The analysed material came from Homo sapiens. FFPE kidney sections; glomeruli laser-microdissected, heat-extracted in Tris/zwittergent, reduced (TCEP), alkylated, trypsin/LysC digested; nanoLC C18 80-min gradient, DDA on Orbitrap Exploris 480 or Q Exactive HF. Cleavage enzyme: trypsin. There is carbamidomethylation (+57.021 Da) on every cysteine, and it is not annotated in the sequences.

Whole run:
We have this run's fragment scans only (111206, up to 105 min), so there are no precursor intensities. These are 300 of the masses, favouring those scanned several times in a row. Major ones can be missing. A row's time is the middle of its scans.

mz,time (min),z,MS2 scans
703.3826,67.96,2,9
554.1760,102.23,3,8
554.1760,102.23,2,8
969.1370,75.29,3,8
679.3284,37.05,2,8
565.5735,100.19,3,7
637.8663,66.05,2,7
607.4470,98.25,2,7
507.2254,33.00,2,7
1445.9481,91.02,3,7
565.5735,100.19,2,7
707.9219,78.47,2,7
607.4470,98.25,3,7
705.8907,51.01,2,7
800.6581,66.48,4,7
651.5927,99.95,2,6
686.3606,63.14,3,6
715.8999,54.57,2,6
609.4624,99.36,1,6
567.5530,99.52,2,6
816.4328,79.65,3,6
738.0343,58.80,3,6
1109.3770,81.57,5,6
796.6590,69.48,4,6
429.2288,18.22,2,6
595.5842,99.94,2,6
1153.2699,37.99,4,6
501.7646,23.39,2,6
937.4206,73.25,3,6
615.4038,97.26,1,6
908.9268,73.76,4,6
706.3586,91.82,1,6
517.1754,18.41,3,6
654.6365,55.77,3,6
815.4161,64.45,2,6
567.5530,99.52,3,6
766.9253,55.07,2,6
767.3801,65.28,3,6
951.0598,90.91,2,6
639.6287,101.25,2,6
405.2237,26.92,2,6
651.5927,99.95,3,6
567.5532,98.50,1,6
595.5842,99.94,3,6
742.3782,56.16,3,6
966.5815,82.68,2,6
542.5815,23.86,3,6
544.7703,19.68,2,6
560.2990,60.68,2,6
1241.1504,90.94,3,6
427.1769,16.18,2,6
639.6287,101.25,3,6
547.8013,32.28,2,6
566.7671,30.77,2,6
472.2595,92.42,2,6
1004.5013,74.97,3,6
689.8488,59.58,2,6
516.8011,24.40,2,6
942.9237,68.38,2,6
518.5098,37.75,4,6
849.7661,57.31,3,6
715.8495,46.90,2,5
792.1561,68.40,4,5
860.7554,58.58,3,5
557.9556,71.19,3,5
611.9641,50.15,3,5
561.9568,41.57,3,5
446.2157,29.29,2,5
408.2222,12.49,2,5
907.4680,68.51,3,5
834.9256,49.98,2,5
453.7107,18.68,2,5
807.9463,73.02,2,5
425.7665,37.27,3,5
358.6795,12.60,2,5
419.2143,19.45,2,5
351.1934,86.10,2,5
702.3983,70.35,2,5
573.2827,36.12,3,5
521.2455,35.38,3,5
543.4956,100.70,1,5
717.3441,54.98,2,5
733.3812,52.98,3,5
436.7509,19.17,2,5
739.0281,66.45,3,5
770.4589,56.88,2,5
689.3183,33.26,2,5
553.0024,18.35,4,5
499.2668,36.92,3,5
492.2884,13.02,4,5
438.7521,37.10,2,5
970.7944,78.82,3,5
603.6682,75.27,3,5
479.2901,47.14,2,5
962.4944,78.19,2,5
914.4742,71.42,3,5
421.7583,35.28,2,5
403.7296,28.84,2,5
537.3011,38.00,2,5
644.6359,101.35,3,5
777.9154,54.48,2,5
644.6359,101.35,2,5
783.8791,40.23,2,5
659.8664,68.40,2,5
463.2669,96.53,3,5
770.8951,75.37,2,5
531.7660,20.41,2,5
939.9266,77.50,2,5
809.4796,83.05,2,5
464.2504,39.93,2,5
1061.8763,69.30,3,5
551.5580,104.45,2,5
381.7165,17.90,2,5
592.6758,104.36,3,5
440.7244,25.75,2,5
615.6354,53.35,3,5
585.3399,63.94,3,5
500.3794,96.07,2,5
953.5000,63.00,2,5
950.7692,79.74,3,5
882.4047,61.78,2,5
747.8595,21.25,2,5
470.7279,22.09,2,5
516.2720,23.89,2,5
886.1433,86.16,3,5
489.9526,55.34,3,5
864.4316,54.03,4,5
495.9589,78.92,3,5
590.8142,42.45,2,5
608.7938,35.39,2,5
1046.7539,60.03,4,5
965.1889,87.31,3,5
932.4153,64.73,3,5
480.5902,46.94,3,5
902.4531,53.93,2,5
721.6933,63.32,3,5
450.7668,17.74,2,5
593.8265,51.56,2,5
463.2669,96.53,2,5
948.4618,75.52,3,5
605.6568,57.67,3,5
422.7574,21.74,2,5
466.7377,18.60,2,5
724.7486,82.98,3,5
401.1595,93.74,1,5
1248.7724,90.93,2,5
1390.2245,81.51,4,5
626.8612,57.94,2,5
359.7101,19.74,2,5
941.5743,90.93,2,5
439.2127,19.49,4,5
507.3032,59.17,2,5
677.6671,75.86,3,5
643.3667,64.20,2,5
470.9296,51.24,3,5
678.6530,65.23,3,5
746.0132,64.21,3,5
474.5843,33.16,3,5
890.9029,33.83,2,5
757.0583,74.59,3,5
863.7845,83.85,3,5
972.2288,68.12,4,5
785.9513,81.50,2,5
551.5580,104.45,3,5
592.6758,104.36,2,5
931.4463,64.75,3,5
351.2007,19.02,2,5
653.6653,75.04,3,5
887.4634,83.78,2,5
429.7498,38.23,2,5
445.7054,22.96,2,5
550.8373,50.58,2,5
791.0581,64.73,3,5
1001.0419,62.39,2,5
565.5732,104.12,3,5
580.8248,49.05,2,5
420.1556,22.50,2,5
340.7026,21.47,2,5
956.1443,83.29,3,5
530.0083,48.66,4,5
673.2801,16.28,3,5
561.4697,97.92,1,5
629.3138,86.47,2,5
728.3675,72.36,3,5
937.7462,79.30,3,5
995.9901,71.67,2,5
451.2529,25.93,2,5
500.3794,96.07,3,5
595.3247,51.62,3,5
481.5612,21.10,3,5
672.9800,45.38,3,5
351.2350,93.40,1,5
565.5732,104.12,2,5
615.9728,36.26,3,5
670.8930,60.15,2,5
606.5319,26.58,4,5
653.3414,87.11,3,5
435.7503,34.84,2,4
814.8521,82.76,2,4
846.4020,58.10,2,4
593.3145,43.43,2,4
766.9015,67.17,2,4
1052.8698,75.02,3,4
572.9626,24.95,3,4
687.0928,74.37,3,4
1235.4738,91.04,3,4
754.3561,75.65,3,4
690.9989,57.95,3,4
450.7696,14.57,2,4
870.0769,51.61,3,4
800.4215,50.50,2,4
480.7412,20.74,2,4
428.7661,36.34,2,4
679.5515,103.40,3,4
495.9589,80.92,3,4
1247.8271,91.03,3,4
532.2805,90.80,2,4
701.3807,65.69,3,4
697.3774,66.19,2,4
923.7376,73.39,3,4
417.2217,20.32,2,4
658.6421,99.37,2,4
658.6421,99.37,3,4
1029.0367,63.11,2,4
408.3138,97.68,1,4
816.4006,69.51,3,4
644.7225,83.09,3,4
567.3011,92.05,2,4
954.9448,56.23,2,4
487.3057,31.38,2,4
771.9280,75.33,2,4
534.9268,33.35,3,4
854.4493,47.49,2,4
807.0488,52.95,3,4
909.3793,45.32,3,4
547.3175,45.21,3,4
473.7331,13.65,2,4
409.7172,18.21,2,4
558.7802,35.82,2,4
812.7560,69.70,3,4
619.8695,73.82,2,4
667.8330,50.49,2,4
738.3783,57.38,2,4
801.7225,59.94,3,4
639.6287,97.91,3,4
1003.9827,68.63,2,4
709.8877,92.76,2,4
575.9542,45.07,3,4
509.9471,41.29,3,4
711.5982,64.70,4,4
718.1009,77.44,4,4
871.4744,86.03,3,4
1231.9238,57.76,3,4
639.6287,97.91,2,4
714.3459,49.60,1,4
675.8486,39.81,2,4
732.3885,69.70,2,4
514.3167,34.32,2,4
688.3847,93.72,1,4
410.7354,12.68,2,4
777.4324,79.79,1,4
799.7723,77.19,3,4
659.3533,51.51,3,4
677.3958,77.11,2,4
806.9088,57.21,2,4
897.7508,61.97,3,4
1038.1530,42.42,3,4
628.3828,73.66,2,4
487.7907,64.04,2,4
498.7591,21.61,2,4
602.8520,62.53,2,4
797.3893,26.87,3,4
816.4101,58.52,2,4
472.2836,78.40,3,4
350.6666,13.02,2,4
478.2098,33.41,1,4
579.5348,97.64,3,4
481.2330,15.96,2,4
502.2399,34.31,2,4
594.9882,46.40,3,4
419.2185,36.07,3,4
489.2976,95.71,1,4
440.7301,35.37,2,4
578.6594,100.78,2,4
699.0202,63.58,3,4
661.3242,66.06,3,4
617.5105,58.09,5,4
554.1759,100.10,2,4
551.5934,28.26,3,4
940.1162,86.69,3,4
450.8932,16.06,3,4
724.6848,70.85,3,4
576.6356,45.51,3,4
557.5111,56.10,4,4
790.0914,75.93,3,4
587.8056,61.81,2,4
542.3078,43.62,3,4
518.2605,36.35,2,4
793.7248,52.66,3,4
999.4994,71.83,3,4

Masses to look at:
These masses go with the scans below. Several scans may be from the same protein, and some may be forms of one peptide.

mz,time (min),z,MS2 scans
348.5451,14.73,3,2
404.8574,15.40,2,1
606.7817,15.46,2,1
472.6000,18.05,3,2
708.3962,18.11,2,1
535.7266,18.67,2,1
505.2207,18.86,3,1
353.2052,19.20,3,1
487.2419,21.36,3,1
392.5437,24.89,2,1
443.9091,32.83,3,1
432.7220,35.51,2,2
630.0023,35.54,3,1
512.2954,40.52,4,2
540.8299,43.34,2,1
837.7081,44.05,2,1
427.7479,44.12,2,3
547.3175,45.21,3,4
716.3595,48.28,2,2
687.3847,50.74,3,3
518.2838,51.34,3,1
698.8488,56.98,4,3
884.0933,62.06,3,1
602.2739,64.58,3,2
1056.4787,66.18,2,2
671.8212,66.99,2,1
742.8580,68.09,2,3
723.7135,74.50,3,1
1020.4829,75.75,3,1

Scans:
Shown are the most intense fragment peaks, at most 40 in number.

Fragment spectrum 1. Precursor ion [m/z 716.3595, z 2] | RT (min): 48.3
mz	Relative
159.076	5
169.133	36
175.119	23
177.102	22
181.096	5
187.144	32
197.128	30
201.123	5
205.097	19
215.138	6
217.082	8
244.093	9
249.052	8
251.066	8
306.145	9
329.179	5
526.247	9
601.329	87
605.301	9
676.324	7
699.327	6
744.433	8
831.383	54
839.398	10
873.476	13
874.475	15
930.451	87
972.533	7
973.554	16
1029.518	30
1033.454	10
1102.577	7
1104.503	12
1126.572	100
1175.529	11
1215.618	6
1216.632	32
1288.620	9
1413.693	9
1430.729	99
Peak identities: y_1 at 175.119; y_8 at 930.451; y_9 at 1029.518; y_10 at 1126.572; b_2 at 205.097; b_3 at 306.145; b_6 at 601.329; b_8 at 831.383; y_6-NH3 at 699.327; a_2 at 177.102; internal PV-CO at 169.133; internal PV at 197.128; internal VT at 201.123; internal PVVDD at 526.247
ID: GFTPVVDDPVTER [confident, 99%]
Source protein: Isoform 2 of Nebulette (NEBL, O76041-2) (or a close relative)

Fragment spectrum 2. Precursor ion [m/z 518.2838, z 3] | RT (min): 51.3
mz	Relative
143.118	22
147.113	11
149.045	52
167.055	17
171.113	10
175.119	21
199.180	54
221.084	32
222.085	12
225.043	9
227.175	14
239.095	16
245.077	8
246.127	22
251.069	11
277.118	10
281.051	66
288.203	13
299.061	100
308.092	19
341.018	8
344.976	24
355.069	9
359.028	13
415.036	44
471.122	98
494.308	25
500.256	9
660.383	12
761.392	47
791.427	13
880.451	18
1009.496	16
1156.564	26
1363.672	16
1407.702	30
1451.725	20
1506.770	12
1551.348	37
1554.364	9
Peak identities: y_1 at 147.113; y_4 at 494.308; y_7 at 880.451; y_8 at 1009.496; y_9 at 1156.564; b_2 at 227.175; a_2 at 199.180
ID: LIAVFEEQEPLHK [confident, 99%]
Source protein: Partitioning defective 3 homolog B (PARD3B, Q8TEW8)

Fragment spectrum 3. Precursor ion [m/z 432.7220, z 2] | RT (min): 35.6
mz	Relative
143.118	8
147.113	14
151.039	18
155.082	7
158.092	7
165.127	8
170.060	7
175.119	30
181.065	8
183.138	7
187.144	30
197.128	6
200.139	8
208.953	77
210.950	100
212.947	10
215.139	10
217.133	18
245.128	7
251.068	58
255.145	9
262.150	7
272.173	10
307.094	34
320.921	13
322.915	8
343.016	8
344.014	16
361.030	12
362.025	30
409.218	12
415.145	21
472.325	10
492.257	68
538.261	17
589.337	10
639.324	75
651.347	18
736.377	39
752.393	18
Peak identities: y_1 at 175.119; y_2 at 272.173; y_4 at 492.257; y_5 at 639.324; y_6 at 736.377; y_1-NH3 at 158.092; y_2-NH3 at 255.145
ID: AGPFGYPR [confident, 99%]
Source protein: Partitioning defective 3 homolog B (PARD3B, Q8TEW8)

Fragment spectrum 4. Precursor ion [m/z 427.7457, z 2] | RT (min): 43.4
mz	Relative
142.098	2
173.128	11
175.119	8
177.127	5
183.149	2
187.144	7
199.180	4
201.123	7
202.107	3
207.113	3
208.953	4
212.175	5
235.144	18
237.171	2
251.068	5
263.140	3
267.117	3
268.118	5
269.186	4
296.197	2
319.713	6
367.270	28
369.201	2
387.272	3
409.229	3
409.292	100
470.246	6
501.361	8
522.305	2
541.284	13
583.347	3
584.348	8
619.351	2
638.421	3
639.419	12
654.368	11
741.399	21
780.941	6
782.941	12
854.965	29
Peak identities: y_1 at 175.119; y_3 at 369.201; y_4 at 470.246; y_5 at 541.284; y_6 at 654.368; y_7 at 741.399; b_2 at 201.123; b_3-H2O at 296.197; a_2 at 173.128
ID: ISLATGHR [confident, 99%]
Source protein: Annexin A6 (ANXA6, P08133)

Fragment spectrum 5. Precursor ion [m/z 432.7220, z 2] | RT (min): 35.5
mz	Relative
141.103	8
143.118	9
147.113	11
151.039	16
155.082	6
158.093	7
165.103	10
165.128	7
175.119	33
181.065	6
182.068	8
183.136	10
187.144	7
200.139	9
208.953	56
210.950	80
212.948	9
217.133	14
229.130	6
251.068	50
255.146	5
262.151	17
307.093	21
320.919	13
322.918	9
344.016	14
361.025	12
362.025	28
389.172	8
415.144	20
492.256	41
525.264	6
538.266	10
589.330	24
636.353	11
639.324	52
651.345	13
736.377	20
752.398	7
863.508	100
The same precursor as scan 3 and at about the same time. Shared peaks include scan 3's y_1, y_4, y_5 and y_6.
Peak identities: y_1 at 175.119; y_4 at 492.256; y_5 at 639.324; y_6 at 736.377; y_1-NH3 at 158.093; y_2-NH3 at 255.146
ID: AGPFGYPR [confident, 99%]
Source protein: Partitioning defective 3 homolog B (PARD3B, Q8TEW8)

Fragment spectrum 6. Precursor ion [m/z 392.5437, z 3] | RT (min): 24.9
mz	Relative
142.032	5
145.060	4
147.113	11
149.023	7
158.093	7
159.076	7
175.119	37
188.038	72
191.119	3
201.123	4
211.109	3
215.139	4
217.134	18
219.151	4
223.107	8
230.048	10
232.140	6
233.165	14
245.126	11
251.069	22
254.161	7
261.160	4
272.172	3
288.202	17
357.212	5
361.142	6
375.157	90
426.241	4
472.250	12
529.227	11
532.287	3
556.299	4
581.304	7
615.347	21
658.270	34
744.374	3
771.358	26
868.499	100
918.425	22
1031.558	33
Peak identities: y_1 at 175.119; y_2 at 288.202; y_5 at 615.347; y_7 at 868.499; y_8 at 1031.558; b_2 at 145.060; y_1-NH3 at 158.093; y_7-NH3²⁺ at 426.241; internal PRPTE at 581.304
ID: GSYPRPTELR [confident, 98%]
Source protein: Partitioning defective 3 homolog B (PARD3B, Q8TEW8)

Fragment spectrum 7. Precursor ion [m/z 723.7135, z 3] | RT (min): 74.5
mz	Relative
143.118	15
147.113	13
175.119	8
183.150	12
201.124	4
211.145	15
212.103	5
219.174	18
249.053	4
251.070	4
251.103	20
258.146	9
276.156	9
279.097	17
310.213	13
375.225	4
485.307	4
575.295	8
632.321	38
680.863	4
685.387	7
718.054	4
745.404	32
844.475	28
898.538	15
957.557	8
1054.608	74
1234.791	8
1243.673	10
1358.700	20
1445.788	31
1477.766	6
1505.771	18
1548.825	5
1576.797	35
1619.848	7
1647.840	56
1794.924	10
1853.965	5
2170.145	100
Peak identities: y_1 at 147.113; y_2 at 276.156; y_3 at 375.225; b_6 at 685.387; b_8 at 898.538; b_11 at 1243.673; b_12 at 1358.700; b_13 at 1505.771; b_14 at 1576.797; b_15 at 1647.840; b_16 at 1794.924; y_2-H2O at 258.146; a_13 at 1477.766; a_15 at 1619.848
ID: ATK[Methyl]EQLK[Methyl]AVMDDFAAFVEK [likely, 70%]; ATKE[Methyl]QLK[Methyl]AVMDDFAAFVEK [unlikely, 10%]
Source protein: Albumin (ALB, P02768)

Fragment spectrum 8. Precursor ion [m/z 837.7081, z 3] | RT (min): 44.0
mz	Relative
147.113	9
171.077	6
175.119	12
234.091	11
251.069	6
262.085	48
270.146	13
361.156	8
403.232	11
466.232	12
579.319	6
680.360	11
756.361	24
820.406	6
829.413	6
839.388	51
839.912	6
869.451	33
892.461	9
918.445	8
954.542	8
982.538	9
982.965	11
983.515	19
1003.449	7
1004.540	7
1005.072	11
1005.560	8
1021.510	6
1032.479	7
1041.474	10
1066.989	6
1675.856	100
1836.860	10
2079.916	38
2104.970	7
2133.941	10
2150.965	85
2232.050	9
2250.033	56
Peak identities: none made
ID: not identified

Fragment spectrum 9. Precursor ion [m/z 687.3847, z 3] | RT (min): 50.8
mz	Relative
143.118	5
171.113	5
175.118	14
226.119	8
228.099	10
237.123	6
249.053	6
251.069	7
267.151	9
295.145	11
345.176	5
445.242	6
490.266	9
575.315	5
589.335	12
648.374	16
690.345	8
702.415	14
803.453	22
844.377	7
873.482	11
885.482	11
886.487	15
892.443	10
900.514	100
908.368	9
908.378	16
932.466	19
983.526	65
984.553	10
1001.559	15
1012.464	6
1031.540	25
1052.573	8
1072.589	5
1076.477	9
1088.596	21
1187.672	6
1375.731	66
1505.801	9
Peak identities: y_1 at 175.118; y_4 at 490.266; y_5 at 589.335; y_6 at 702.415; y_7 at 803.453; y_8 at 900.514; y_9 at 1001.559; y_10 at 1088.596; y_11 at 1187.672; b_5 at 648.374; b_7 at 873.482; y_9-NH3 at 984.553; a_2 at 237.123; internal PQ at 226.119
ID: YTKK[Formyl]VPQVSTPTLVEVSR [possible, 45%]; YTK[Formyl]KVPQVSTPTLVEVSR [unlikely, 35%]; [Formyl]-YTKKVPQVSTPTLVEVSR [unlikely, 10%]
Source protein: Albumin (ALB, P02768)

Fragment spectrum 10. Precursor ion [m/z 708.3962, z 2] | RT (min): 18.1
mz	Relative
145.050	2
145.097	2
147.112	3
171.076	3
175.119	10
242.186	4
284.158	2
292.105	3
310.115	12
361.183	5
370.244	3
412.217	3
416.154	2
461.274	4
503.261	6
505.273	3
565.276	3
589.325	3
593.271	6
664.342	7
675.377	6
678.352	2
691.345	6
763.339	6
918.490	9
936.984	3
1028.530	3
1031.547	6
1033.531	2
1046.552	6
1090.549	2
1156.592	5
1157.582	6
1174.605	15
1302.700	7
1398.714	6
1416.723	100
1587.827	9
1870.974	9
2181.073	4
Peak identities: y_1 at 147.112; y_4 at 461.274; y_5 at 589.325; y_8 at 918.490; y_9 at 1046.552; y_10 at 1174.605; y_11 at 1302.700; b_2 at 242.186; b_3 at 370.244; y_9-H2O at 1028.530; y_10-H2O at 1156.592; y_10-NH3 at 1157.582
ID: LKQQSELQSQVK [confident, 99%]
Source protein: Isoform 2 of Nebulette (NEBL, O76041-2)

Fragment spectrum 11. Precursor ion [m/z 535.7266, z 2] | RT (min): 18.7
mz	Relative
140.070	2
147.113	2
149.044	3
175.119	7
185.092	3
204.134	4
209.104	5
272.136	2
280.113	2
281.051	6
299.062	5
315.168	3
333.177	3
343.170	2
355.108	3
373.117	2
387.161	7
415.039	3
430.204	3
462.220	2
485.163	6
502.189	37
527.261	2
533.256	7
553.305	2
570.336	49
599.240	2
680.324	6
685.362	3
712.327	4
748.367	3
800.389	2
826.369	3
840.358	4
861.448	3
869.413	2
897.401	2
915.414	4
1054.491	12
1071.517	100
Peak identities: y_1 at 147.113; y_2 at 204.134; y_3 at 333.177; y_4 at 462.220; y_5 at 533.256; y_6 at 680.324; y_7 at 840.358; y_3-H2O at 315.168; b_3-H2O at 373.117
ID: ETCFAEEGK [probable, 90%]
Source protein: Albumin (ALB, P02768)

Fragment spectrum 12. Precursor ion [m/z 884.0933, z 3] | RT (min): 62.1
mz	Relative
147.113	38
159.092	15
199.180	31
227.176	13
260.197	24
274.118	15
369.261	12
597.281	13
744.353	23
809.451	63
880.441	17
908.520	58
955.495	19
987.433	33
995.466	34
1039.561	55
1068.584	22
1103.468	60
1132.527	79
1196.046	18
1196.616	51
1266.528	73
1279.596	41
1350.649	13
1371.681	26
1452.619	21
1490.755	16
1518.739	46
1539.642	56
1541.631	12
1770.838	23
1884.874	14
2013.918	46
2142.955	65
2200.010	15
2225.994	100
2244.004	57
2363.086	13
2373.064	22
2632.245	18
Peak identities: y_1 at 147.113; y_2 at 260.197; y_7 at 880.441; y_8 at 995.466; y_9 at 1132.527; y_10 at 1279.596; b_3 at 369.261; b_7 at 809.451; b_8 at 908.520; b_9 at 1039.561; b_12 at 1371.681; b_13 at 1518.739; b_15 at 1770.838; b_16 at 1884.874; b_17 at 2013.918; b_18 at 2142.955; b_19 at 2244.004; b_20²⁺ at 1196.046; b_19-H2O at 2225.994; b_20-H2O at 2373.064; a_13 at 1490.755
ID: LVRPEVDVMCTAFHDNEETFLK [confident, 99%]
Source protein: Albumin (ALB, P02768)

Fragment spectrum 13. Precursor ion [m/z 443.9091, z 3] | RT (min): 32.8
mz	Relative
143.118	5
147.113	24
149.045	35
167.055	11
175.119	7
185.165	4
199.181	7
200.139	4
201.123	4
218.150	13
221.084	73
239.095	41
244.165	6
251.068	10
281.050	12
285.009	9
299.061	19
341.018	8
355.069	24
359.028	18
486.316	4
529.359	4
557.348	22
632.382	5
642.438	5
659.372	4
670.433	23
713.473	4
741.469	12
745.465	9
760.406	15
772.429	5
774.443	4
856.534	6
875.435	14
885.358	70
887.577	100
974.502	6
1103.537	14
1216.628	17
Peak identities: y_1 at 175.119; y_7 at 760.406; y_8 at 875.435; y_9 at 974.502; y_10 at 1103.537; y_11 at 1216.628; a_2 at 199.181
ID: ILEVN[Deamidated]GRDVTGR [likely, 70%]
Source protein: Partitioning defective 3 homolog B (PARD3B, Q8TEW8), if the peptide is right

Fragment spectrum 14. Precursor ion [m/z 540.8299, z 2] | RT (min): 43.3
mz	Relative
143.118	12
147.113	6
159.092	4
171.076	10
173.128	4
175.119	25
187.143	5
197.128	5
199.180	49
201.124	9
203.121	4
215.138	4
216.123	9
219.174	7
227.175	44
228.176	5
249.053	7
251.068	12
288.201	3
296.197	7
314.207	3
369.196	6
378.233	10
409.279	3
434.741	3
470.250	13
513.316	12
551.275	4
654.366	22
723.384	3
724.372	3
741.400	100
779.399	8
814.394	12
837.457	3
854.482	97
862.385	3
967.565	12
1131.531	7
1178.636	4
Against scan 4, this peptide measures about 226.17 Da heavier. Recurring here: scan 4's y_1, y_3, y_4, y_6 and y_7.
Peak identities: y_1 at 175.119; y_3 at 369.196; y_4 at 470.250; y_6 at 654.366; y_7 at 741.400; y_8 at 854.482; y_9 at 967.565; b_2 at 227.175; y_7-H2O at 723.384; y_7-NH3 at 724.372; y_8-NH3 at 837.457; b_4-H2O at 409.279; a_2 at 199.180; internal IS-CO at 173.128; internal IS at 201.124; internal LIS-H2O at 296.197; internal LIS at 314.207; b_2 isotope at 228.176
ID: ILISLATGHR [confident, 99%]
Source protein: Annexin A6 (ANXA6, P08133)

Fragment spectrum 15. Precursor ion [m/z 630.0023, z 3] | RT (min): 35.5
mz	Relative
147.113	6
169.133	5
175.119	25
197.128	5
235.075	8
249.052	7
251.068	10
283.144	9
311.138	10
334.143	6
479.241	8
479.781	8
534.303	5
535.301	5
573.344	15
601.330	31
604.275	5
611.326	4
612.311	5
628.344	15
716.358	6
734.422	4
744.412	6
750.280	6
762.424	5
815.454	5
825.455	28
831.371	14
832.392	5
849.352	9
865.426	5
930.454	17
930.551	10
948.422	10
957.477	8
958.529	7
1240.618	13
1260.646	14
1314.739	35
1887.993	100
Peak identities: y_1 at 175.119; y_5 at 601.330; y_6 at 716.358; y_8 at 930.454; b_7 at 762.424; b_9²⁺ at 479.781; b_7-H2O at 744.412; precursor at 1887.993
ID: TK[Methyl]GRGFTPVVDDPVTER [unlikely, 30%]; TKGR[Methyl]GFTPVVDDPVTER [unlikely, 5%]
Source protein: Isoform 2 of Nebulette (NEBL, O76041-2) (or a close relative), if the peptide is right

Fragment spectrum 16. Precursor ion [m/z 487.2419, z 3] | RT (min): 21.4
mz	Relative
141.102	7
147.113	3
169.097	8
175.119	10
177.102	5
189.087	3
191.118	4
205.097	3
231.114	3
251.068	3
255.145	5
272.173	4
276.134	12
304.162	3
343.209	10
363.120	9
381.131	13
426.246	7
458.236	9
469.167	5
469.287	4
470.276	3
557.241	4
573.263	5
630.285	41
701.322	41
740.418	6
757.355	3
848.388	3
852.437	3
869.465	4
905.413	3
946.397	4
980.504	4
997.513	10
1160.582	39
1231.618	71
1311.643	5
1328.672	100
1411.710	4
Peak identities: y_1 at 175.119; y_2 at 272.173; y_4 at 426.246; y_7 at 740.418; y_8 at 869.465; y_9 at 997.513; y_10 at 1160.582; y_11 at 1231.618; y_12 at 1328.672; y_2-NH3 at 255.145; y_8-NH3 at 852.437; y_12-NH3 at 1311.643; internal PA-CO at 141.102; internal PA at 169.097
ID: MPAYQETGRPGPR [confident, 99%]
Source protein: Partitioning defective 3 homolog B (PARD3B, Q8TEW8)

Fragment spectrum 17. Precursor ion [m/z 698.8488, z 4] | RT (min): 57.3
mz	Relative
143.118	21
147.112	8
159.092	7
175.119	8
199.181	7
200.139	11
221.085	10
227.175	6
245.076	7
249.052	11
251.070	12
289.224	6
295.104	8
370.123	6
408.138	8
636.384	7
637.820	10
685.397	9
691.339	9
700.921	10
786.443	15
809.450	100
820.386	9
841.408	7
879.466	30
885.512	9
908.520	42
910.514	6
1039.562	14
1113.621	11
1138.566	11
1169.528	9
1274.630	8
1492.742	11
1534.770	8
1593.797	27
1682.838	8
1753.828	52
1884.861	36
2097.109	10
Peak identities: y_1 at 147.112; y_2 at 289.224; y_10 at 1274.630; y_10²⁺ at 637.820; y_12 at 1492.742; y_13 at 1593.797; y_14 at 1753.828; b_7 at 809.450; b_8 at 908.520; b_9 at 1039.562; b_16 at 1884.861
ID: LVRPEVDVMCTAFHDNEETFLK[Methyl]K [unlikely, 15%]; LVRPEVDVMCTAFHD[Methyl]NEETFLKK [unlikely, 10%]
Source protein: Albumin (ALB, P02768), if the peptide is right

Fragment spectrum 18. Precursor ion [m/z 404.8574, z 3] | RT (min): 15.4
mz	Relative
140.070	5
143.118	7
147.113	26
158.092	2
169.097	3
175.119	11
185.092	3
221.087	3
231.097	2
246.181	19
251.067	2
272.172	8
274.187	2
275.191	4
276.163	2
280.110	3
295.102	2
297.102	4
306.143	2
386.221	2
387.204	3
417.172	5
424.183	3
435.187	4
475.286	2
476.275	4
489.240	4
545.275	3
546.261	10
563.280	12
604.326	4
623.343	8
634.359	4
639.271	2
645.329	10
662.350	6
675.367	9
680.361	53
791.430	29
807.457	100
Peak identities: y_1 at 147.113; y_4 at 475.286; y_5 at 604.326; y_6 at 675.367; b_2 at 231.097
ID: ETCFAEEGK[Methyl]K [unlikely, 30%]
Source protein: Albumin (ALB, P02768), if the peptide is right

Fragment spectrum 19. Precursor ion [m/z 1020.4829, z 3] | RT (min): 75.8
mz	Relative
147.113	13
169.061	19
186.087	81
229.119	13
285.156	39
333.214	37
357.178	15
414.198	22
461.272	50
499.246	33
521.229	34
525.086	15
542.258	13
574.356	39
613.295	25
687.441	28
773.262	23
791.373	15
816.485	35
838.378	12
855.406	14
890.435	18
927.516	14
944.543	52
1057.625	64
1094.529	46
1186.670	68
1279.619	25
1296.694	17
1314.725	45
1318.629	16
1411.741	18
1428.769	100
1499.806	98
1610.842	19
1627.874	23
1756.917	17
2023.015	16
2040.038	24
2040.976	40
Peak identities: y_6 at 791.373; y_7 at 890.435; y_9 at 1094.529; y_11 at 1279.619
ID: LWYTLDRAPEAWDYGQGFVNEEMIR [possible, 60%]
Source protein: NADH-cytochrome b5 reductase 3 (CYB5R3, P00387), if the peptide is right
Likely also present: GQVEQANQELQELIQSVK, 2+, precursor 1021.03. Ions: y_1 at 147.113; b_2 at 186.087; b_3 at 285.156; y_3 at 333.214; b_4 at 414.198; y_4 at 461.272; b_5 at 542.258; y_5 at 574.356; b_6 at 613.295; y_6 at 687.441; y_7 at 816.485; y_8 at 944.543; y_9 at 1057.625; y_10 at 1186.670; y_11 at 1314.725; y_12 at 1428.769; y_13 at 1499.806; y_14 at 1627.874; y_15 at 1756.917

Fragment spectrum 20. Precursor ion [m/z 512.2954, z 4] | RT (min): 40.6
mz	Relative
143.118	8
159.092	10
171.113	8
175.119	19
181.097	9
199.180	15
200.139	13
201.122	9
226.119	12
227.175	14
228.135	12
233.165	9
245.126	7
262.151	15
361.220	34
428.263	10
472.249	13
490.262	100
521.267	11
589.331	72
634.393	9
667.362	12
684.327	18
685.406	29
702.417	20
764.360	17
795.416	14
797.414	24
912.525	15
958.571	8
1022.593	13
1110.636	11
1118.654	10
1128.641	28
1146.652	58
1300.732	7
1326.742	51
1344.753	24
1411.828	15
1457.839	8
Peak identities: y_1 at 175.119; y_2 at 262.151; y_3 at 361.220; y_4 at 490.262; y_5 at 589.331; y_6 at 702.417; b_5 at 634.393; b_8 at 958.571; b_10 at 1146.652; b_12 at 1344.753; b_13 at 1457.839; y_2-NH3 at 245.126; y_4-H2O at 472.249; b_10-H2O at 1128.641; b_12-H2O at 1326.742; a_10 at 1118.654; internal QV-CO at 200.139; internal PQ at 226.119; internal QV at 228.135
ID: YTK[Methyl]KVPQVSTPTLVEVSR [possible, 45%]; YTKK[Methyl]VPQVSTPTLVEVSR [possible, 45%]
Source protein: Albumin (ALB, P02768)

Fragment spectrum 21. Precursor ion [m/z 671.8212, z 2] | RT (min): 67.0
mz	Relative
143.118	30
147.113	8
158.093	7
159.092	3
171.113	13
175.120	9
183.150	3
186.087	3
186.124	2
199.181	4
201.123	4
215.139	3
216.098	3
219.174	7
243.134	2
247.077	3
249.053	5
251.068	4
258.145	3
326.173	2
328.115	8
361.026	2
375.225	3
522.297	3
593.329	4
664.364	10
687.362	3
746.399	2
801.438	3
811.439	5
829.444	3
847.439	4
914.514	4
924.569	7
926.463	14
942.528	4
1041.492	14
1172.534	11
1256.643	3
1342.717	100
Peak identities: y_1 at 147.113; y_3 at 375.225; y_4 at 522.297; y_5 at 593.329; y_6 at 664.364; y_7 at 811.439; y_8 at 926.463; y_9 at 1041.492; y_10 at 1172.534; b_2 at 171.113; y_2-H2O at 258.145; a_2 at 143.118
ID: AVMDDFAAFVEK [confident, 99%]
Source protein: Albumin (ALB, P02768)

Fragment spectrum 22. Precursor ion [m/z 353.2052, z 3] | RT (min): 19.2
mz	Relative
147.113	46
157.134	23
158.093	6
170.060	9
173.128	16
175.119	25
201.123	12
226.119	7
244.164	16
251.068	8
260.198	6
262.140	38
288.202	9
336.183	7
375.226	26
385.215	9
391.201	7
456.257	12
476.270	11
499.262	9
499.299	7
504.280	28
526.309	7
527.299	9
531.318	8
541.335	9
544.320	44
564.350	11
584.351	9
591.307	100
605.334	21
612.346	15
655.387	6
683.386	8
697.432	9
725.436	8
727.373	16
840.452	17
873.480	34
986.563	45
Peak identities: y_1 at 147.113; y_2 at 262.140; y_3 at 375.226; y_4 at 531.318; y_7 at 873.480; y_8 at 986.563; b_4 at 456.257; b_5 at 527.299; b_6 at 683.386; a_2 at 157.134; a_5 at 499.299; a_6 at 655.387; internal RDAK[Formyl] at 499.262
ID: ALRDAK[Formyl]LDK [probable, 90%]
Source protein: Heat shock 70 kDa protein 1A (HSPA1A, P0DMV8) (or a close relative)

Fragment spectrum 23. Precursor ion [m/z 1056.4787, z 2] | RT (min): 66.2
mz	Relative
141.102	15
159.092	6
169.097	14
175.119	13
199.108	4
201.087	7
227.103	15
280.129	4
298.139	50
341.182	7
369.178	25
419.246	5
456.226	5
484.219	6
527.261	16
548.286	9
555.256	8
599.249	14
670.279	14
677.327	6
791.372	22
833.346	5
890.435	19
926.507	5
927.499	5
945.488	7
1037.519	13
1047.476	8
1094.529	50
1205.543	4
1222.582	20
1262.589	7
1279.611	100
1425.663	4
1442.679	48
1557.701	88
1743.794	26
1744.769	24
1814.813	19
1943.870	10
Peak identities: y_1 at 175.119; y_3 at 419.246; y_4 at 548.286; y_5 at 677.327; y_6 at 791.372; y_7 at 890.435; y_8 at 1037.519; y_9 at 1094.529; y_10 at 1222.582; y_11 at 1279.611; y_12 at 1442.679; y_13 at 1557.701; y_14 at 1743.794; y_15 at 1814.813; y_16 at 1943.870; b_2 at 169.097; b_3 at 298.139; b_4 at 369.178; b_5 at 555.256; b_6 at 670.279; b_7 at 833.346; y_11-NH3 at 1262.589; y_12-NH3 at 1425.663; b_3-H2O at 280.129; a_2 at 141.102; a_4 at 341.182; a_5 at 527.261; precursor-H2O²⁺ at 1047.476; internal PE-CO at 199.108; internal EA at 201.087; internal PE at 227.103; internal PEAW at 484.219; internal PEAWD at 599.249; imm W at 159.092
ID: APEAWDYGQGFVNEEMIR [confident, 99%]
Source protein: NADH-cytochrome b5 reductase 3 (CYB5R3, P00387)

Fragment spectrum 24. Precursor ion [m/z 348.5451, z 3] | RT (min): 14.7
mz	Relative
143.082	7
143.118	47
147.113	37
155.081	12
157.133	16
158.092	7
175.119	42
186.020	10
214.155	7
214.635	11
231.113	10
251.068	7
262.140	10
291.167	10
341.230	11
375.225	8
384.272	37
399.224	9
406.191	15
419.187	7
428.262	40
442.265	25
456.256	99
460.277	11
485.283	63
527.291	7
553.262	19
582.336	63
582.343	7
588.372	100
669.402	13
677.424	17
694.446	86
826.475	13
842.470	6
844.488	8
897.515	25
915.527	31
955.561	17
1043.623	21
Compared with scan 22, the neutral mass is about 13.98 Da lighter. The peaks in common include scan 22's b_4, b_5, y_1, y_2 and y_3. Moved by the same mass: that scan's b_6 to 669.402.
Peak identities: y_1 at 147.113; y_2 at 262.140; y_3 at 375.225; y_5 at 588.372; b_3 at 341.230; b_4 at 456.256; b_5 at 527.291; b_6 at 669.402; b_8 at 897.515; y_7-NH3 at 842.470; y_8-NH3 at 955.561; a_2 at 157.133; a_4 at 428.262; precursor at 1043.623; internal DAK[Methyl]L at 442.265; internal RDAK[Methyl] at 485.283
ID: ALRDAK[Methyl]LDK [probable, 90%]
Source protein: Heat shock 70 kDa protein 1A (HSPA1A, P0DMV8) (or a close relative)

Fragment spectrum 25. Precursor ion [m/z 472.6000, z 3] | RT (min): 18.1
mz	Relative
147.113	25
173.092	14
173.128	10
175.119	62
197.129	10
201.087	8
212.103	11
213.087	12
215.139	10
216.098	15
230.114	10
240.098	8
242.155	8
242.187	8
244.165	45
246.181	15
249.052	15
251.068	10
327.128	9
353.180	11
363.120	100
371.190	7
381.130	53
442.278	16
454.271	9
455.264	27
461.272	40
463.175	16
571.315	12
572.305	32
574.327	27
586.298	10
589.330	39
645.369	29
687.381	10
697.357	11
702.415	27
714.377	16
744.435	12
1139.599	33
The same neutral mass as scan 10, in a different charge state and at about the same time. Shared peaks include that scan's b_2, y_1, y_4 and y_5.
Peak identities: y_1 at 147.113; y_2 at 246.181; y_4 at 461.272; y_5 at 589.330; y_6 at 702.415; b_2 at 242.187; b_6 at 714.377; y_5-H2O at 571.315; y_5-NH3 at 572.305; b_6-NH3 at 697.357; internal ELQ-H2O at 353.180; internal ELQ at 371.190
ID: LKQQSELQSQVK [confident, 99%]
Source protein: Isoform 2 of Nebulette (NEBL, O76041-2)

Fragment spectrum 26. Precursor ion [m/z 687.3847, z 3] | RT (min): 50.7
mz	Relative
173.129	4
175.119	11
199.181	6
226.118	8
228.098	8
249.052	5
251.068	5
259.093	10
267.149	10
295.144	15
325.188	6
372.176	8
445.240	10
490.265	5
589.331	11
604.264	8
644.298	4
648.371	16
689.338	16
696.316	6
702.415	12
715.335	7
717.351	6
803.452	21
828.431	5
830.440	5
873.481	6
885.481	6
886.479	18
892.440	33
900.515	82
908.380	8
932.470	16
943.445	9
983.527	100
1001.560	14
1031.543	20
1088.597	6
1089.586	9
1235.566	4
Peak identities: y_1 at 175.119; y_4 at 490.265; y_5 at 589.331; y_6 at 702.415; y_8 at 900.515; y_9 at 1001.560; y_10 at 1088.597; b_5 at 648.371; b_7 at 873.481; internal VPQ at 325.188
ID: YTKK[Formyl]VPQVSTPTLVEVSR [possible, 45%]; YTK[Formyl]KVPQVSTPTLVEVSR [unlikely, 30%]; [Formyl]-YTKKVPQVSTPTLVEVSR [unlikely, 10%]
Source protein: Albumin (ALB, P02768)

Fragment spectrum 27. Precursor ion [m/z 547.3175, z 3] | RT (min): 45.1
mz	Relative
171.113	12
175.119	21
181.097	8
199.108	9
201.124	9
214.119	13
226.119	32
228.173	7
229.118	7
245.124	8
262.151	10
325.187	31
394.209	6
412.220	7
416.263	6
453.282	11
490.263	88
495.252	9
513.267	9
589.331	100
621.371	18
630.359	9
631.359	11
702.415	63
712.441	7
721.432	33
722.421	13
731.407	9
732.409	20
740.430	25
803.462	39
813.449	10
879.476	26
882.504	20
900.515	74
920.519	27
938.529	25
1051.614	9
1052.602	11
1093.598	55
Peak identities: y_1 at 175.119; y_2 at 262.151; y_4 at 490.263; y_5 at 589.331; y_6 at 702.415; y_7 at 803.462; y_8 at 900.515; b_2 at 228.173; b_4 at 453.282; b_7 at 740.430; b_9 at 938.529; b_10 at 1051.614; y_2-NH3 at 245.124; y_8-H2O at 882.504; b_6-H2O at 621.371; b_7-H2O at 722.421; b_9-H2O at 920.519; b_12-H2O²⁺ at 631.359; internal TP-CO at 171.113; internal TP-H2O at 181.097; internal TP at 199.108; internal VE-CO at 201.124; internal PQ at 226.119; internal VE at 229.118; internal VPQ at 325.187; internal PQVS at 412.220; internal PQVST at 513.267
ID: KVPQVSTPTLVEVSR [confident, 99%]
Source protein: Albumin (ALB, P02768)

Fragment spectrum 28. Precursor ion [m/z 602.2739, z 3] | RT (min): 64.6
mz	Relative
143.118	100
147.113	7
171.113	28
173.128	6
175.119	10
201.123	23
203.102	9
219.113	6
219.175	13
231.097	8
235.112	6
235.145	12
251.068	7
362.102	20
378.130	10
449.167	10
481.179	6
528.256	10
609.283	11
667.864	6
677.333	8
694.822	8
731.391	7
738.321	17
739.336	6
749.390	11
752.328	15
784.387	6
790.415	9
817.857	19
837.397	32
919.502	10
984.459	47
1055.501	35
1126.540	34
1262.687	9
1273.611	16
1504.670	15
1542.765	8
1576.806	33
Against scan 21, this peptide measures about 462.17 Da heavier. Recurring here: scan 21's b_2 and y_1. Shifted by that mass: scan 21's y_3 to 837.397 (y_6 here), y_4 to 984.459 (y_7 here), y_5 to 1055.501 (y_8 here), y_6 to 1126.540 (y_9 here), y_7 to 1273.611 (y_10 here).
Peak identities: y_1 at 147.113; y_4 at 609.283; y_5 at 738.321; y_6 at 837.397; y_7 at 984.459; y_8 at 1055.501; y_8²⁺ at 528.256; y_9 at 1126.540; y_10 at 1273.611; y_11²⁺ at 694.822; y_12²⁺ at 752.328; y_13²⁺ at 817.857; b_2 at 171.113; y_3-H2O at 449.167; a_2 at 143.118; internal FA at 219.113; internal MDD at 362.102; internal DDF at 378.130
ID: AVMDDFAAFVEK[Methyl]CCK [likely, 80%]; AVMDDFAAFVEKCCK[Methyl] [unlikely, 5%]
Source protein: Albumin (ALB, P02768)

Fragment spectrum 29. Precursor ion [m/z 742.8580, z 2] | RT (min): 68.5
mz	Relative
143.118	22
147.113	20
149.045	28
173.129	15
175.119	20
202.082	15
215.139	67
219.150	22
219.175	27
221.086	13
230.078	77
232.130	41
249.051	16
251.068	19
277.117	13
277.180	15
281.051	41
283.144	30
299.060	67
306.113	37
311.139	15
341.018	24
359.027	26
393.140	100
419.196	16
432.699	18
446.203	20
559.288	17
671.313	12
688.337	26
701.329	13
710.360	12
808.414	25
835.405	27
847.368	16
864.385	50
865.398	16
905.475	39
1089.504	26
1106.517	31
Peak identities: y_2 at 232.130; b_3 at 306.113; b_4 at 419.196; b_7 at 701.329; b_8 at 864.385; b_10 at 1106.517; b_8-NH3 at 847.368; b_10-NH3 at 1089.504; internal PANY at 446.203; internal PANYI at 559.288
ID: TGM[Oxidation]LPANYIEFVN [confident, 99%]
Source protein: Isoform 2 of Nebulette (NEBL, O76041-2) (or a close relative)

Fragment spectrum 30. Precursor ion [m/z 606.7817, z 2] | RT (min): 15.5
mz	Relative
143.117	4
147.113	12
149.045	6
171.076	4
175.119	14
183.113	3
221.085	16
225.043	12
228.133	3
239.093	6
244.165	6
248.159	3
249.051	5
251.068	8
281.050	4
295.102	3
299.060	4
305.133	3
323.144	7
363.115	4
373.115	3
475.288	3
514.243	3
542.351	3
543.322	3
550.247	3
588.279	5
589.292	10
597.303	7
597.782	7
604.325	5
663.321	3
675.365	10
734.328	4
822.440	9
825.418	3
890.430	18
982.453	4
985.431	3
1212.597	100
Against scan 11, the neutral mass is about 142.11 Da heavier. Shared peaks include that scan's y_1. Moved by the same mass: scan 11's y_3 to 475.288 (y_4 here), y_4 to 604.325 (y_5 here), y_5 to 675.365 (y_6 here), y_6 to 822.440 (y_7 here), y_7 to 982.453 (y_8 here).
Peak identities: y_1 at 147.113; y_4 at 475.288; y_5 at 604.325; y_6 at 675.365; y_7 at 822.440; y_8 at 982.453; b_3-H2O at 373.115; precursor-H2O²⁺ at 597.782
ID: ETCFAEEGK[Methyl]K [likely, 75%]; ETCFAEE[Methyl]GKK [unlikely, 10%]
Source protein: Albumin (ALB, P02768)

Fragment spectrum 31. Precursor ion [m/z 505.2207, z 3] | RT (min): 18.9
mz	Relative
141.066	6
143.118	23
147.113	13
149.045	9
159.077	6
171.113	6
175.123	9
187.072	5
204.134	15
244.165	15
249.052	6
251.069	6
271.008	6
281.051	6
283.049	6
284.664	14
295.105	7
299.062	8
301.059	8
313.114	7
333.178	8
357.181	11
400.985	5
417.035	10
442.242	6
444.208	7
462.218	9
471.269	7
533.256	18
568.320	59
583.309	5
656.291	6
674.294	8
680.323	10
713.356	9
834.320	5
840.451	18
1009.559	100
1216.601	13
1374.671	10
Peak identities: none made
ID: none found

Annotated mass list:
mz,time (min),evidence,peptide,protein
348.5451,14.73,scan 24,ALRDAK[Methyl]LDK,HSPA1A (or a close relative)
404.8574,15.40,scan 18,ETCFAEEGK[Methyl]K (only a guess),"ALB, if the peptide is right"
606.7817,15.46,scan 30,ETCFAEEGK[Methyl]K (site uncertain),ALB
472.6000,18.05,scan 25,LKQQSELQSQVK,NEBL
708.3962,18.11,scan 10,LKQQSELQSQVK,NEBL
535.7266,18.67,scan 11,ETCFAEEGK,ALB
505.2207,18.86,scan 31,no label,-
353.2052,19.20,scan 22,ALRDAK[Formyl]LDK,HSPA1A (or a close relative)
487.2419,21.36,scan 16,MPAYQETGRPGPR,PARD3B
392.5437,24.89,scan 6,GSYPRPTELR,PARD3B
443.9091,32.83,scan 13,ILEVN[Deamidated]GRDVTGR (uncertain),"PARD3B, if the peptide is right"
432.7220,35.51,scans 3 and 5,AGPFGYPR,PARD3B
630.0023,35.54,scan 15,TK[Methyl]GRGFTPVVDDPVTER (only a guess),"NEBL (or a close relative), if the peptide is right"
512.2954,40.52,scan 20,YTK[Methyl]KVPQVSTPTLVEVSR (site uncertain),ALB
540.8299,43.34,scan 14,ILISLATGHR,ANXA6
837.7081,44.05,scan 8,no label,-
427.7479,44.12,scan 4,ISLATGHR,ANXA6
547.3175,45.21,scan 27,KVPQVSTPTLVEVSR,ALB
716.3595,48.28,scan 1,GFTPVVDDPVTER,NEBL (or a close relative)
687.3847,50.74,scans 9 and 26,YTKK[Formyl]VPQVSTPTLVEVSR (site uncertain),ALB
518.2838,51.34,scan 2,LIAVFEEQEPLHK,PARD3B
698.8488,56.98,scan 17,LVRPEVDVMCTAFHDNEETFLK[Methyl]K (only a guess),"ALB, if the peptide is right"
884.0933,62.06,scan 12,LVRPEVDVMCTAFHDNEETFLK,ALB
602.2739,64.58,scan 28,AVMDDFAAFVEK[Methyl]CCK (site uncertain),ALB
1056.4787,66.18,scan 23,APEAWDYGQGFVNEEMIR,CYB5R3
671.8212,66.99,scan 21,AVMDDFAAFVEK,ALB
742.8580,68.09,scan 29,TGM[Oxidation]LPANYIEFVN,NEBL (or a close relative)
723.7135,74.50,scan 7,ATK[Methyl]EQLK[Methyl]AVMDDFAAFVEK (site uncertain),ALB
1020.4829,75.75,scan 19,LWYTLDRAPEAWDYGQGFVNEEMIR (uncertain),"CYB5R3, if the peptide is right"

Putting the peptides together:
- Scans 1, 10, 25 and 29: 3 peptides of Isoform 2 of Nebulette (NEBL, O76041-2). These scans cover residues 74-85, 133-145 and 258-270 of its 270 residues. 2 of the peptides could also come from a close relative. Scan 15 may belong here too.
- Scans 2, 3, 5, 6 and 16: 4 peptides of Partitioning defective 3 homolog B (PARD3B, Q8TEW8). These scans cover residues 75-87, 977-984, 1124-1133 and 1169-1181 of its 1205 residues. Scan 13 may belong here too.
- Scans 4 and 14: 2 peptides of Annexin A6 (ANXA6, P08133). These scans cover residues 500-509 of its 673 residues.
- Scans 7, 9, 11, 12, 20, 21, 26, 27, 28 and 30: 8 peptides of Albumin (ALB, P02768). These scans cover residues 139-160, 435-452, 563-584 and 589-598 of its 609 residues. Scans 17 and 18 may belong here too.